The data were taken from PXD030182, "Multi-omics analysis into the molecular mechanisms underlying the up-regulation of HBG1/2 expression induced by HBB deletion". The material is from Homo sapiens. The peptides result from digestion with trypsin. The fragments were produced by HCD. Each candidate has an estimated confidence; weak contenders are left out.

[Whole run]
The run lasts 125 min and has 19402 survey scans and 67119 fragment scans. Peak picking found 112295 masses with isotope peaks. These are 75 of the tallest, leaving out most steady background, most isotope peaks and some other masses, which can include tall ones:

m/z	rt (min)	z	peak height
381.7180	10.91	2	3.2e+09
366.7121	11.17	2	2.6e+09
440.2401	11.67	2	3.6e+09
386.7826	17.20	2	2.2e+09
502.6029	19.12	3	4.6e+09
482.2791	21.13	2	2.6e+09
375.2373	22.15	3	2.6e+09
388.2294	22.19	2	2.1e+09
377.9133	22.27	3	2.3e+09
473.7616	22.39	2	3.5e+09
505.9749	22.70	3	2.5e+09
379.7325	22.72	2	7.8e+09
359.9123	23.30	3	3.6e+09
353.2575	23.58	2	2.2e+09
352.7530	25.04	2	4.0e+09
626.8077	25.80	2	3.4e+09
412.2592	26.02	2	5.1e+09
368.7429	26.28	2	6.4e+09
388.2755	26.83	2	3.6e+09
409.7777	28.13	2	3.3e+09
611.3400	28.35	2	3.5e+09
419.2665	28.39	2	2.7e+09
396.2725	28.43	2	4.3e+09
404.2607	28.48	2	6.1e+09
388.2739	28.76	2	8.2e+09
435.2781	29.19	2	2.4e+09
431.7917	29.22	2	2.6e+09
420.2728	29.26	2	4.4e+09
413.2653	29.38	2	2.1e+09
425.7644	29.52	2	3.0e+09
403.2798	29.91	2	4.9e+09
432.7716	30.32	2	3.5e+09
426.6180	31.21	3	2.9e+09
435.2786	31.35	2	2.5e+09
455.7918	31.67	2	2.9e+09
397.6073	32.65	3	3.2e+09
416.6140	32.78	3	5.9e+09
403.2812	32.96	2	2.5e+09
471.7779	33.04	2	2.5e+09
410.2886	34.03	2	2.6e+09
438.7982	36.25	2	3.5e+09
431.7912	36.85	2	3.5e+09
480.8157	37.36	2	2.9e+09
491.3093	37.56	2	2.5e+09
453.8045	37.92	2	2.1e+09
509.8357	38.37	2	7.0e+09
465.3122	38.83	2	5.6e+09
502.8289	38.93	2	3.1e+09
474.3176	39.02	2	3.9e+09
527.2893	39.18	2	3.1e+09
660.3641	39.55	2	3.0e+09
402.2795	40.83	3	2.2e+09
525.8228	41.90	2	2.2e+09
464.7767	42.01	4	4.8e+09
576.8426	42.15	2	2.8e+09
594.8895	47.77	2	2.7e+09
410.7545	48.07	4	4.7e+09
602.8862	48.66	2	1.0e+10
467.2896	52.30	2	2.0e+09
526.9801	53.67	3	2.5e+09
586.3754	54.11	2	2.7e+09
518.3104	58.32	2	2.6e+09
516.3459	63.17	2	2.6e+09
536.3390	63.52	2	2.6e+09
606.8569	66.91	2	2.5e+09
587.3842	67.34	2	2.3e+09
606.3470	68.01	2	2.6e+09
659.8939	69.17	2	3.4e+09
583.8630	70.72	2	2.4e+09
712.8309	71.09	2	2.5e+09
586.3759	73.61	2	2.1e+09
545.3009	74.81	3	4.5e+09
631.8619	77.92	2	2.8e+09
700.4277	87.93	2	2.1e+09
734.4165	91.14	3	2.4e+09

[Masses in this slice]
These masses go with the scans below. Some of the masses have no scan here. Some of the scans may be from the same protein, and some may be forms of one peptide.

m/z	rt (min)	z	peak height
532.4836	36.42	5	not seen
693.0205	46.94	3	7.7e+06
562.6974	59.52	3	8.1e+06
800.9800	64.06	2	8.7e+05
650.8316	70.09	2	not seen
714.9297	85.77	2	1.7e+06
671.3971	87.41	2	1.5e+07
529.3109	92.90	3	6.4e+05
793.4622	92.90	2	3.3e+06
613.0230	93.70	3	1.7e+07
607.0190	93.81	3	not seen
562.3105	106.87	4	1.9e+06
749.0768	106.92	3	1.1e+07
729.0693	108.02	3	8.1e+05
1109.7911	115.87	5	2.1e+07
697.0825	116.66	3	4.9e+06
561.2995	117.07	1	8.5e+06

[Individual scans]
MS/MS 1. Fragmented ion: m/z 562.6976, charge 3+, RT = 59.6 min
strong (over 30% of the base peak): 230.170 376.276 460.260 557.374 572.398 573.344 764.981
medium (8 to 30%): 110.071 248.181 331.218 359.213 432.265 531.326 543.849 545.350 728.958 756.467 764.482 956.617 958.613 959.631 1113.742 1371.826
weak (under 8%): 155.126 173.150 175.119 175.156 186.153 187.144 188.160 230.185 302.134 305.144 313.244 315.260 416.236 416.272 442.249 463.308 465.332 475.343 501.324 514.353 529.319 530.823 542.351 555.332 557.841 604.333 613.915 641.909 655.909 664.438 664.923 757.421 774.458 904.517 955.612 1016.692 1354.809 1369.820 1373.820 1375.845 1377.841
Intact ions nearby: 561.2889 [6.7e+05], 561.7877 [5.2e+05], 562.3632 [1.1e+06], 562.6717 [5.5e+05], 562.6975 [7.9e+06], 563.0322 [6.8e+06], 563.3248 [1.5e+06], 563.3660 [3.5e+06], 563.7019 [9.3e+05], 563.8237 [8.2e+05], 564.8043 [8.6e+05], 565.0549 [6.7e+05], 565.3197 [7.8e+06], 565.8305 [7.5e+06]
Peaks accounted for: {"y1": 376.276, "y2": 475.343, "y3": 572.398, "y4 2+": 465.332, "y5": 1016.692, "y6": 1113.742, "y6 2+": 557.374, "y7 2+": 613.915, "y8 2+": 664.438, "b1": 359.213, "b2": 460.260, "b3": 573.344, "b8 2+": 655.909, "b2-H2O": 442.249, "b3-H2O": 555.332, "a1": 331.218, "a2": 432.265, "a3": 545.350, "int. PSK[TMT6plex]": 542.351, "intact tag": 230.170}
Best candidate: [TMT6plex]-ETLPSK[TMT6plex]PVK[TMT6plex] 99%

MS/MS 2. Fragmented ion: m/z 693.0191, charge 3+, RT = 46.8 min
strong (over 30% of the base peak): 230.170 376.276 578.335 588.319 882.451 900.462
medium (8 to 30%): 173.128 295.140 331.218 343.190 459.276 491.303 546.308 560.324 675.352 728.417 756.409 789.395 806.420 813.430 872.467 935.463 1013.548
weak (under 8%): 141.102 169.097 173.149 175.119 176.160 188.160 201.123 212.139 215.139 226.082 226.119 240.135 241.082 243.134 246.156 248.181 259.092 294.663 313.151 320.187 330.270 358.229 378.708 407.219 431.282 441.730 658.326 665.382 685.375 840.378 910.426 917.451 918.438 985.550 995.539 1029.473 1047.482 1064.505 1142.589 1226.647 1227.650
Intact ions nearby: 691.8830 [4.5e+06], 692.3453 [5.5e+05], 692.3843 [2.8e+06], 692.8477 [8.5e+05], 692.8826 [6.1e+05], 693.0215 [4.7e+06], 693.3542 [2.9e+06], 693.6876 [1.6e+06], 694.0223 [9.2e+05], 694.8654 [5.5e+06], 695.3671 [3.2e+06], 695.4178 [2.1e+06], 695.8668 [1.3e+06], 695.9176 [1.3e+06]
Peaks accounted for: {"y1": 376.276, "y2": 491.303, "y2 2+": 246.156, "y3": 578.335, "y5": 806.420, "y6": 935.463, "y7": 1064.505, "b1": 331.218, "b2": 459.276, "b3": 588.319, "b4": 685.375, "b5": 756.409, "b6": 813.430, "b7": 900.462, "b8": 1013.548, "b9": 1142.589, "y4-NH3": 675.352, "y5-NH3": 789.395, "y6-H2O": 917.451, "y6-NH3": 918.438, "y7-NH3": 1047.482, "b7-H2O": 882.451, "b8-H2O": 995.539, "a2": 431.282, "a3": 560.324, "a5": 728.417, "a7": 872.467, "a8": 985.550, "int. PA-CO": 141.102, "int. PA": 169.097, "int. SL-CO": 173.128, "int. SL": 201.123, "int. LE-CO": 215.139, "int. PAG": 226.119, "int. EE-H2O": 241.082, "int. LE": 243.134, "int. EE": 259.092, "int. PAGS": 313.151, "intact tag": 230.170}
Best candidate: [TMT6plex]-TQEPAGSLEENNSDK[TMT6plex] 99%

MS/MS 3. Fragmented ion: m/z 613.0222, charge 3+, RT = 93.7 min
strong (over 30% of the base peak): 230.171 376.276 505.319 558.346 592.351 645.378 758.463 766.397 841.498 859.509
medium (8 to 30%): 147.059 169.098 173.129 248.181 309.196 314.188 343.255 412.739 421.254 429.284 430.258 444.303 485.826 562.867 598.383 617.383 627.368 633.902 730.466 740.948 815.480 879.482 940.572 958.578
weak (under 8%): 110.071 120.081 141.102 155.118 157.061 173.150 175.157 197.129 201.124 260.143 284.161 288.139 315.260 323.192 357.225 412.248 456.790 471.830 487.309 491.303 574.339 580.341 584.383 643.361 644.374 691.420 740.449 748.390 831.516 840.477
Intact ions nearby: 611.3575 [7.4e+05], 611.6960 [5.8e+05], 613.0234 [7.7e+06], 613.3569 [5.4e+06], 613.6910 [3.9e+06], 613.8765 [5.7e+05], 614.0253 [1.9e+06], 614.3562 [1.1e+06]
Peaks accounted for: {"y1": 376.276, "y2": 505.319, "y3": 592.351, "y4": 766.397, "y5": 879.482, "b1": 343.255, "b2": 444.303, "b3": 558.346, "b4": 645.378, "b5": 758.463, "b6": 859.509, "b7": 958.578, "y2-H2O": 487.309, "y3-H2O": 574.339, "y4-H2O": 748.390, "b4-H2O": 627.368, "b5-H2O": 740.449, "b6-H2O": 841.498, "b7-H2O": 940.572, "a1": 315.260, "a4": 617.383, "a5": 730.466, "a6": 831.516, "int. SL-CO": 173.129, "int. SL": 201.124, "int. LC[+71.0371]-CO": 260.143, "int. LC[+71.0371]": 288.139, "intact tag": 230.171}
Best candidate: [+229.1629]-ITNSLTVLC[+71.0371]SEK[+229.1629] 90%

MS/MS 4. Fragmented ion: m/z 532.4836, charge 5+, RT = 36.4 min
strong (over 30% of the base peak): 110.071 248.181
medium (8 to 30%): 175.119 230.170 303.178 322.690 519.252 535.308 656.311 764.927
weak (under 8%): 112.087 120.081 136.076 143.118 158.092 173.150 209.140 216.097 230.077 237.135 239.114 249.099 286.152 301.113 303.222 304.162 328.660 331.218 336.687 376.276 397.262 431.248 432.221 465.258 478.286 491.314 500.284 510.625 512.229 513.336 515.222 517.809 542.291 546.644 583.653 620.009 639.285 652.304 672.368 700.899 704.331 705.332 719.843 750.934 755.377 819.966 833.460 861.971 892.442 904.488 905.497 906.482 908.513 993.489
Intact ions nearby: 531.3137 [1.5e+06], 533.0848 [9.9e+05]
Peaks accounted for: {"y1": 175.119, "y4": 500.284, "y6": 672.368, "y6 2+": 336.687, "y1-NH3": 158.092, "imm. R-NH3": 112.087, "intact tag": 230.170}
Best candidate: [TMT6plex]-AVM[Oxidation]NGLAPGSN[Deamidated]GQDK[TMT6plex]ATADPLR 10%; or [TMT6plex]-AVM[Oxidation]N[Deamidated]GLAPGSNGQDK[TMT6plex]ATADPLR 10%; or [TMT6plex]-TPQHRHYLSFEGIGFGTPTQR 10%

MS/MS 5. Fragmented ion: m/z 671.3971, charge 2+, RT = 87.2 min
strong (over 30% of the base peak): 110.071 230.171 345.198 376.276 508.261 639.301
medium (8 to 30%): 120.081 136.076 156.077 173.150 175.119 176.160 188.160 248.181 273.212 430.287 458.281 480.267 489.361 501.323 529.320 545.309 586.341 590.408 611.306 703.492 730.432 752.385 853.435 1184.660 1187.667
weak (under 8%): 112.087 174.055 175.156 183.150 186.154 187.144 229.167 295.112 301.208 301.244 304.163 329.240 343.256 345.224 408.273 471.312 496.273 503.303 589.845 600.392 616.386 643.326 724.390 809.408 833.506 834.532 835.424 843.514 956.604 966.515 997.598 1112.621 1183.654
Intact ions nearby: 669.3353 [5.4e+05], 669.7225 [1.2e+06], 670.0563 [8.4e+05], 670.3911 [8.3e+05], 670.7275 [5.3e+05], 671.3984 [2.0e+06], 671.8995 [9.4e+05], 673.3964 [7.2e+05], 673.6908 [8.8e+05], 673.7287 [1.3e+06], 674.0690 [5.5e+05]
Peaks accounted for: {"y1": 376.276, "y2": 489.361, "y3": 590.408, "y4": 703.492, "y5": 834.532, "y6": 997.598, "b1": 345.198, "b2": 508.261, "b3": 639.301, "b4": 752.385, "b5": 853.435, "b6": 966.515, "b5-H2O": 835.424, "a2": 480.267, "a3": 611.306, "a4": 724.390, "int. YM": 295.112, "imm. Y": 136.076, "intact tag": 230.171}
Best candidate: [TMT6plex]-DYMITLK[TMT6plex] 99%

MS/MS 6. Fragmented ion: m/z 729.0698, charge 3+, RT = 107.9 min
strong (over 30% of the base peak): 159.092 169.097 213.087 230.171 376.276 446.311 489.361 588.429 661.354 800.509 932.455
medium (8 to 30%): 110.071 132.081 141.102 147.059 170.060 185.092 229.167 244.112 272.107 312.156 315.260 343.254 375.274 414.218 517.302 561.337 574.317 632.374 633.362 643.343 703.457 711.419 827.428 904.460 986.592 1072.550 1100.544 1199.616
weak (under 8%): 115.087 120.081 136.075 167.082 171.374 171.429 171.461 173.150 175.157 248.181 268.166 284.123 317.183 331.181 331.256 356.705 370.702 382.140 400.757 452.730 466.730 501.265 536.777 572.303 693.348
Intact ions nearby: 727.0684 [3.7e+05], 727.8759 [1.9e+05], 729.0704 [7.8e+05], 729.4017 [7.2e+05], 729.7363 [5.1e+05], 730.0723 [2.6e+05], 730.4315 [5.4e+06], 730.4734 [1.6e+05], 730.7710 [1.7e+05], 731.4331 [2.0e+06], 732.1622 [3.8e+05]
Peaks accounted for: {"y1": 376.276, "y2": 489.361, "y3": 588.429, "y4": 703.457, "y5": 800.509, "y5 2+": 400.757, "y6": 986.592, "b1": 343.254, "b2": 517.302, "b3": 574.317, "b4": 661.354, "b6": 932.455, "b8": 1100.544, "b9": 1199.616, "b4-H2O": 643.343, "a1": 315.260, "a4": 633.362, "a6": 904.460, "a8": 1072.550, "int. PA-CO": 141.102, "int. SP-H2O": 167.082, "int. PA": 169.097, "int. SP": 185.092, "int. PD": 213.087, "int. PC[+71.0371]-CO": 244.112, "int. PAV": 268.166, "int. PC[+71.0371]": 272.107, "int. PDV": 312.156, "imm. W": 159.092, "intact tag": 230.171}
Best candidate: [+229.1629]-LC[+71.0371]GSPC[+71.0371]PAVWPDVIK[+229.1629] 80%; or [+229.1629]-IC[+71.0371]GSPC[+71.0371]PAVWPDVIK[+229.1629] 5%
Mass alone cannot separate the I and L versions.

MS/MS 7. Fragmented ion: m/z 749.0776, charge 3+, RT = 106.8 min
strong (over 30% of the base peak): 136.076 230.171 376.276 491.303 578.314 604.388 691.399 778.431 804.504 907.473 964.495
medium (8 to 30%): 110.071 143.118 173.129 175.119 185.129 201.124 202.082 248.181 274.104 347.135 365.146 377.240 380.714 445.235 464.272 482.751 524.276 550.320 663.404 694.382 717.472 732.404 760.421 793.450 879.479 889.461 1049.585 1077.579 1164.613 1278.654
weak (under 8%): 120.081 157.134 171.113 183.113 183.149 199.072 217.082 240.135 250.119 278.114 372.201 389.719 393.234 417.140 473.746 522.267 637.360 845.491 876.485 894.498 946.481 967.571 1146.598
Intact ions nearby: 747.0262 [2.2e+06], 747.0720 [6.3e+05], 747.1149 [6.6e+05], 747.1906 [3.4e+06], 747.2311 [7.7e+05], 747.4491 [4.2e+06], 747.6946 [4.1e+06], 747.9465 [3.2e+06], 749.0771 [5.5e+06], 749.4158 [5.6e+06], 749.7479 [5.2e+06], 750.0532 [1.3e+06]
Peaks accounted for: {"y1": 376.276, "y2": 491.303, "y3": 604.388, "y4": 717.472, "y5": 804.504, "y6": 967.571, "b1": 377.240, "b2": 464.272, "b3": 578.314, "b4": 691.399, "b5": 778.431, "b6": 907.473, "b7": 964.495, "b8": 1077.579, "b9": 1164.613, "b10": 1278.654, "b5-H2O": 760.421, "b6-H2O": 889.461, "b7-H2O": 946.481, "b9-H2O": 1146.598, "a3": 550.320, "a4": 663.404, "a6": 879.479, "a8": 1049.585, "int. GL-CO": 143.118, "int. GL": 171.113, "int. IS-CO": 173.129, "int. IS-H2O": 183.113, "int. SE-H2O": 199.072, "int. IS": 201.124, "int. SN": 202.082, "int. SE": 217.082, "int. NY-CO": 250.119, "int. SEG": 274.104, "int. NY": 278.114, "int. SNY-H2O": 347.135, "int. SNY": 365.146, "imm. F": 120.081, "imm. Y": 136.076, "intact tag": 230.171}
Best candidate: [TMT6plex]-FSNISEGLSNYSIIDK[TMT6plex] 99%

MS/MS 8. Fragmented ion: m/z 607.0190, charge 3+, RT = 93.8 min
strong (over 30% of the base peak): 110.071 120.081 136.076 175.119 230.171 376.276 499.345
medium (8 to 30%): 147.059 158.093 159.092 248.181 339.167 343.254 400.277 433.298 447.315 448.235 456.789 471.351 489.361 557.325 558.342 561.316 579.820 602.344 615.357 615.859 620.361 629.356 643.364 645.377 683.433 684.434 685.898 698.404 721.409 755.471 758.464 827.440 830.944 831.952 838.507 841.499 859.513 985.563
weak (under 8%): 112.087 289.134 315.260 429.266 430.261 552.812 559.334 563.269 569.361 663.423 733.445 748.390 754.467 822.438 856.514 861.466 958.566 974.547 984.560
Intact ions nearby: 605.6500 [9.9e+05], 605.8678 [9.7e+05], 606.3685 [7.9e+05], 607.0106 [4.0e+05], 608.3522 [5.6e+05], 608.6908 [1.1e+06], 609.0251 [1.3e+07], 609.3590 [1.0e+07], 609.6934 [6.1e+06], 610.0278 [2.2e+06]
Peaks accounted for: {"y1": 376.276, "y4": 748.390, "y5": 861.466, "b1": 343.254, "b3": 558.342, "b4": 645.377, "b5": 758.464, "b6": 859.513, "b7": 958.566, "b6-H2O": 841.499, "a1": 315.260, "intact tag": 230.171}
Best candidate: [+229.1629]-ITNSLTVLC[+71.0371]S[-18.0106]EK[+229.1629] 30%; or [+229.1629]-ITNSLTVLC[+71.0371]SE[-18.0106]K[+229.1629] 10%
Too few site-determining ions to place the modification firmly.

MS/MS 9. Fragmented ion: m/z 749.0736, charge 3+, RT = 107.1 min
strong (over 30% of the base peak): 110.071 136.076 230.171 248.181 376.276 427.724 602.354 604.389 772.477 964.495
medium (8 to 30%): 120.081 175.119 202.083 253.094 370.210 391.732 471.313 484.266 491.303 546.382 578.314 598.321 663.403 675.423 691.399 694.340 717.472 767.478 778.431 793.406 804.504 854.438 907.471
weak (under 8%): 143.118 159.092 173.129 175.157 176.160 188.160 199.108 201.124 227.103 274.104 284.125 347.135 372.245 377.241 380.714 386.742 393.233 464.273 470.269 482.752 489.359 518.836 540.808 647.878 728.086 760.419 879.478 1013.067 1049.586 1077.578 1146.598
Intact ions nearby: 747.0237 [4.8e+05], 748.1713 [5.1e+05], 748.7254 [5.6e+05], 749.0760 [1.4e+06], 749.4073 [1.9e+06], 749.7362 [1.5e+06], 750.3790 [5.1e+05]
The same precursor as scan 7 and at about the same time. Recurring here: that scan's b6, b7, b8, y1, y2, y3, y4 and y5.
Peaks accounted for: {"y1": 376.276, "y2": 491.303, "y3": 604.389, "y4": 717.472, "y5": 804.504, "b1": 377.241, "b2": 464.273, "b3": 578.314, "b4": 691.399, "b5": 778.431, "b6": 907.471, "b7": 964.495, "b8": 1077.578, "b5-H2O": 760.419, "b9-H2O": 1146.598, "a4": 663.403, "a6": 879.478, "a8": 1049.586, "int. SEG": 274.104, "imm. F": 120.081, "imm. Y": 136.076, "intact tag": 230.171}
Best candidate: [TMT6plex]-FSNISEGLSNYSIIDK[TMT6plex] 99%
Apparently also in the isolation window: [TMT6plex]-AAVMHDILDM[Oxidation]MPEGIK[TMT6plex], 3+, precursor 749.07. Ions: b2 372.245, b3 471.313, y2 489.359, y3 546.382, b4 602.354, y4 675.423, y5 772.477, b6 854.438

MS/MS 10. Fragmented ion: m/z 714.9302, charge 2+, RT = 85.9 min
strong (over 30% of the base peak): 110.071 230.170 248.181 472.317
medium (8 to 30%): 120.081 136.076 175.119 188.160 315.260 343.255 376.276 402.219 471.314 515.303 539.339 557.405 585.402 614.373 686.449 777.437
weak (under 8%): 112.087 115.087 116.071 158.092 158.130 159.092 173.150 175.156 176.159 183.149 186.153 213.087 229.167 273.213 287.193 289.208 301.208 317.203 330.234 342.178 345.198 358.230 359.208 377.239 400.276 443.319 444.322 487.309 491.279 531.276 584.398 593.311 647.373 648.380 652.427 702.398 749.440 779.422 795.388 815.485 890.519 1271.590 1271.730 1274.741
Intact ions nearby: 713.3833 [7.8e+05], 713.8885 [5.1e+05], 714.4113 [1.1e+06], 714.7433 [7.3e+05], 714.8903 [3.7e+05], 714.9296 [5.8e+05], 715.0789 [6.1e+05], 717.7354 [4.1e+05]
Peaks accounted for: {"y1": 376.276, "y2": 539.339, "y3": 652.427, "y4": 815.485, "b1": 287.193, "b2": 402.219, "b3": 515.303, "b4": 614.373, "b5": 777.437, "b6": 890.519, "a3": 487.309, "a5": 749.440, "imm. Y": 136.076, "intact tag": 230.170}
Best candidate: [TMT6plex]-GDIVYIYK[TMT6plex] 99%

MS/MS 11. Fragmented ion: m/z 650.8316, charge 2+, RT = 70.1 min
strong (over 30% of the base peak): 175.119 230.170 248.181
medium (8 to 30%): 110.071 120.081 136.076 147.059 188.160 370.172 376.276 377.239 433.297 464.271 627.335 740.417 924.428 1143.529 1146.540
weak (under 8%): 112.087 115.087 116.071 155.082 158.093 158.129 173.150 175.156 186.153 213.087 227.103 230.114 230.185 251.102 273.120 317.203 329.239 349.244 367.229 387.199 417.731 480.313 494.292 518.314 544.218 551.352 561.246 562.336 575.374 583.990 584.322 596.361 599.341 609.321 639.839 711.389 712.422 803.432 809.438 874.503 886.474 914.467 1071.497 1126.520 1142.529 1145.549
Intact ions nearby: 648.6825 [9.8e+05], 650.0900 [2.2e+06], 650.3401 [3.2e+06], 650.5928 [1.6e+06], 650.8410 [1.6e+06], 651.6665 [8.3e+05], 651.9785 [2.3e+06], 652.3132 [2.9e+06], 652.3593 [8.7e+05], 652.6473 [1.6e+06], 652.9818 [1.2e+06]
Peaks accounted for: {"y1": 175.119, "y3": 387.199, "y4": 561.246, "y7": 924.428, "b1": 377.239, "b2": 464.271, "b3": 627.335, "b4": 740.417, "b5": 914.467, "y1-NH3": 158.093, "y2-NH3": 273.120, "y3-NH3": 370.172, "y4-NH3": 544.218, "b3-H2O": 609.321, "a1": 349.244, "a3": 599.341, "a4": 712.422, "a5": 886.474, "imm. R-NH3": 112.087, "imm. F": 120.081, "imm. Y": 136.076, "intact tag": 230.170}
Best candidate: [+229.1629]-FSYIC[+71.0371]PDR 90%

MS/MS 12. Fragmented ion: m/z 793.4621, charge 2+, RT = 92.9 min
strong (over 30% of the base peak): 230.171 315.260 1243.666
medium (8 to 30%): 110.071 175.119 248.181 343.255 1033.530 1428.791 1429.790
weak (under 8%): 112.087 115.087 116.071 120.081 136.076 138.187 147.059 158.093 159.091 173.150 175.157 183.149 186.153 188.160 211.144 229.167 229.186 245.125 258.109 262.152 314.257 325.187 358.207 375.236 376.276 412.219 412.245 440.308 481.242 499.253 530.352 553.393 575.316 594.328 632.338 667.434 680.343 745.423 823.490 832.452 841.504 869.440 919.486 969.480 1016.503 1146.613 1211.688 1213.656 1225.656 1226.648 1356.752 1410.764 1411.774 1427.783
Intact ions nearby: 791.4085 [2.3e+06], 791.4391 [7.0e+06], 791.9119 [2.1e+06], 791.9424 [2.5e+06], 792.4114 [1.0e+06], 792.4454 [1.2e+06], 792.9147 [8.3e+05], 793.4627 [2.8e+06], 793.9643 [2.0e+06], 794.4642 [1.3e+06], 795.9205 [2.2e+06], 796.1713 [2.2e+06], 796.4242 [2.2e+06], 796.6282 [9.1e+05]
Peaks accounted for: {"y1": 175.119, "y2": 262.152, "y3": 375.236, "y5": 575.316, "y6": 632.338, "y7": 745.423, "y8": 832.452, "y9": 919.486, "y10": 1033.530, "y11": 1146.613, "y12": 1243.666, "b1": 343.255, "b2": 440.308, "b3": 553.393, "b4": 667.434, "b6": 841.504, "b10": 1211.688, "y1-NH3": 158.093, "y2-NH3": 245.125, "y3-NH3": 358.207, "y10-NH3": 1016.503, "y12-H2O": 1225.656, "y12-NH3": 1226.648, "b6-H2O": 823.490, "a1": 315.260, "int. PL-CO": 183.149, "int. PL": 211.144, "int. GAE": 258.109, "int. PLN": 325.187, "int. PLNS": 412.219, "int. PLNSS": 499.253, "imm. R-NH3": 112.087, "intact tag": 230.171}
Best candidate: [TMT6plex]-LPLNSSLGAELSR 99%

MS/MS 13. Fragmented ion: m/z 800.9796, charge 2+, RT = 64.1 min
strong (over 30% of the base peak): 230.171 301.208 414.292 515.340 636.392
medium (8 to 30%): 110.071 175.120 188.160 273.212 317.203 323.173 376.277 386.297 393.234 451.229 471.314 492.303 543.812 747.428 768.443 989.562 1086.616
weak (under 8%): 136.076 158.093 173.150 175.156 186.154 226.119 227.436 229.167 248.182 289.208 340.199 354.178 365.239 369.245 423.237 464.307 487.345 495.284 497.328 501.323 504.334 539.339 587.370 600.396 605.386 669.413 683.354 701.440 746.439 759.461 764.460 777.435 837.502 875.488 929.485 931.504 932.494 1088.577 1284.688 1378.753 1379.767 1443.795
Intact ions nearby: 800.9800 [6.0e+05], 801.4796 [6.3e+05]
Peaks accounted for: {"y1": 376.277, "y2": 539.339, "y3": 636.392, "y6": 989.562, "y6 2+": 495.284, "y7": 1086.616, "y7 2+": 543.812, "b1": 301.208, "b2": 414.292, "b3": 515.340, "b6": 837.502, "y4-H2O": 746.439, "y4-NH3": 747.428, "y5-NH3": 875.488, "b3-H2O": 497.328, "a1": 273.212, "a2": 386.297, "a3": 487.345, "int. PQ": 226.119, "int. PPQ": 323.173, "int. PQQ": 354.178, "int. PPQQ": 451.229, "imm. Y": 136.076, "intact tag": 230.171}
Best candidate: [TMT6plex]-AITPPQQPYK[TMT6plex] 99%

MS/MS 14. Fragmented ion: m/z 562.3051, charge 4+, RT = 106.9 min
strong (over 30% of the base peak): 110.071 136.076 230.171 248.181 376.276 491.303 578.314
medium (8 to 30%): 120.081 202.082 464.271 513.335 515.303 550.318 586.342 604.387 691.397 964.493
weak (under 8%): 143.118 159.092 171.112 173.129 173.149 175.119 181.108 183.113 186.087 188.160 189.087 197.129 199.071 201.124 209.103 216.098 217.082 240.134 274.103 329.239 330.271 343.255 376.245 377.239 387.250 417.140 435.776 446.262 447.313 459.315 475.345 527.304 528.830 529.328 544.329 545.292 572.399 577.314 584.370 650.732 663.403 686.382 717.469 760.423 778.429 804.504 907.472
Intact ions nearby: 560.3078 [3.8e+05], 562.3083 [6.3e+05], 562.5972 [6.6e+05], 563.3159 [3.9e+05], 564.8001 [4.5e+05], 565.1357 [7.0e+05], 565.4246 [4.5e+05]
Compared with scan 7, the neutral mass is about 0.98 Da heavier. The peaks in common include scan 7's b5, b6, b7, y1, y2, y3, y4 and y5.
Peaks accounted for: {"y1": 376.276, "y2": 491.303, "y3": 604.387, "y4": 717.469, "y5": 804.504, "b1": 377.239, "b2": 464.271, "b3": 578.314, "b4": 691.397, "b5": 778.429, "b6": 907.472, "b7": 964.493, "b2-H2O": 446.262, "b5-H2O": 760.423, "a3": 550.318, "a4": 663.403, "int. GL-CO": 143.118, "int. GL": 171.112, "int. IS-CO": 173.129, "int. IS-H2O": 183.113, "int. SE-CO": 189.087, "int. SE-H2O": 199.071, "int. IS": 201.124, "int. SN": 202.082, "int. SE": 217.082, "int. SEG": 274.103, "imm. F": 120.081, "imm. Y": 136.076, "intact tag": 230.171}
Best candidate: [TMT6plex]-FSNISEGLSN[Deamidated]YSIIDK[TMT6plex] 85%

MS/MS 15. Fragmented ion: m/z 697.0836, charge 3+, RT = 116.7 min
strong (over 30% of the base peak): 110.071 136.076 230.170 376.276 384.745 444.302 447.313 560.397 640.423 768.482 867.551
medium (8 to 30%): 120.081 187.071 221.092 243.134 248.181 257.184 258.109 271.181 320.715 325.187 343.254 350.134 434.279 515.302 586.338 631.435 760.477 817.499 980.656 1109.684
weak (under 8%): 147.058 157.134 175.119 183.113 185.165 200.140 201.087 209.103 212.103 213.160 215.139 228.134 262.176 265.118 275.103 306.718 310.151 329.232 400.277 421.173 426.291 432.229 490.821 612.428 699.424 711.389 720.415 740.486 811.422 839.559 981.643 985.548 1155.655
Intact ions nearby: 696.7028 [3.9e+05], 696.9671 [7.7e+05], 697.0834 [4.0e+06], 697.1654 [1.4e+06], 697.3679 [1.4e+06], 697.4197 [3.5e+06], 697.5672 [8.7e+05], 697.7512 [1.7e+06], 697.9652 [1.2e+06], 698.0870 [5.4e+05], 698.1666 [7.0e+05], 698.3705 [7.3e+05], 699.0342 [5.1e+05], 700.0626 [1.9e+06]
Peaks accounted for: {"y1": 376.276, "y2": 447.313, "y3": 560.397, "y4": 631.435, "y5": 760.477, "y6": 817.499, "b1": 343.254, "b2": 444.302, "b4": 640.423, "b5": 768.482, "b6": 867.551, "b8": 1109.684, "b2-H2O": 426.291, "a4": 612.428, "a5": 740.486, "a6": 839.559, "int. VL-CO": 185.165, "int. GE": 187.071, "int. VQ-CO": 200.140, "int. EA": 201.087, "int. VL": 213.160, "int. LE-CO": 215.139, "int. YG": 221.092, "int. VQ": 228.134, "int. LE": 243.134, "int. GEA": 258.109, "int. PVQ": 325.187, "int. EYG": 350.134, "int. YGEA": 421.173, "imm. Y": 136.076, "intact tag": 230.170}
Best candidate: [TMT6plex]-LTPVQVLEYGEAIAK[TMT6plex] 99%

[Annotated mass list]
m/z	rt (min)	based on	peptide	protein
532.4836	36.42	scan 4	[TMT6plex]-AVM[Oxidation]NGLAPGSN[Deamidated]GQDK[TMT6plex]ATADPLR (only a guess)	SORBS1, if the peptide is right
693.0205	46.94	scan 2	[TMT6plex]-TQEPAGSLEENNSDK[TMT6plex]	CDK12
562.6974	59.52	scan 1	[TMT6plex]-ETLPSK[TMT6plex]PVK[TMT6plex]	CDK12
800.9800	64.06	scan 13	[TMT6plex]-AITPPQQPYK[TMT6plex]	CDK12
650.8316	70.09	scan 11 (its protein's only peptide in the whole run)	[+229.1629]-FSYIC[+71.0371]PDR	STK11IP (rests on one peptide)
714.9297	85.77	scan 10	[TMT6plex]-GDIVYIYK[TMT6plex]	SORBS1
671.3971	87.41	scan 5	[TMT6plex]-DYMITLK[TMT6plex]	KITLG
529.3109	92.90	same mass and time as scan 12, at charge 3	[TMT6plex]-LPLNSSLGAELSR	CDK12
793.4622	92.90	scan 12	[TMT6plex]-LPLNSSLGAELSR	CDK12
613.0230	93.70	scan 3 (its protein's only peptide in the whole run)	[+229.1629]-ITNSLTVLC[+71.0371]SEK[+229.1629]	EIF3J (rests on one peptide)
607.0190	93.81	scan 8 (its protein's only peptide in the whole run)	[+229.1629]-ITNSLTVLC[+71.0371]S[-18.0106]EK[+229.1629] (only a guess)	EIF3J, if the peptide is right (rests on one peptide)
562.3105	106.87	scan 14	[TMT6plex]-FSNISEGLSN[Deamidated]YSIIDK[TMT6plex]	KITLG
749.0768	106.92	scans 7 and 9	[TMT6plex]-FSNISEGLSNYSIIDK[TMT6plex]	KITLG
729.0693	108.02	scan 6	[+229.1629]-LC[+71.0371]GSPC[+71.0371]PAVWPDVIK[+229.1629] (I or L uncertain)	CDK12 (or a close relative)
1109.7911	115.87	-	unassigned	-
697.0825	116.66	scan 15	[TMT6plex]-LTPVQVLEYGEAIAK[TMT6plex]	SORBS1
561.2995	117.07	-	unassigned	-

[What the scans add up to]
- Scans 1, 2, 6, 12 and 13: 5 peptides of Cyclin-dependent kinase 12 (CDK12, Q9NYV4). These scans cover residues 389-401, 647-655, 690-699, 951-965 and 1220-1234 of its 1490 residues. 1 of the peptides could also come from a close relative.
- Scans 5, 7, 9 and 14: 2 peptides of Kit ligand (KITLG, P21583). These scans cover residues 50-56 and 88-103 of its 273 residues.
- Scans 10 and 15: 2 peptides of Sorbin and SH3 domain-containing protein 1 (SORBS1, Q9BX66). These scans cover residues 817-824 and 861-875 of its 1292 residues. Scan 4 may belong here too.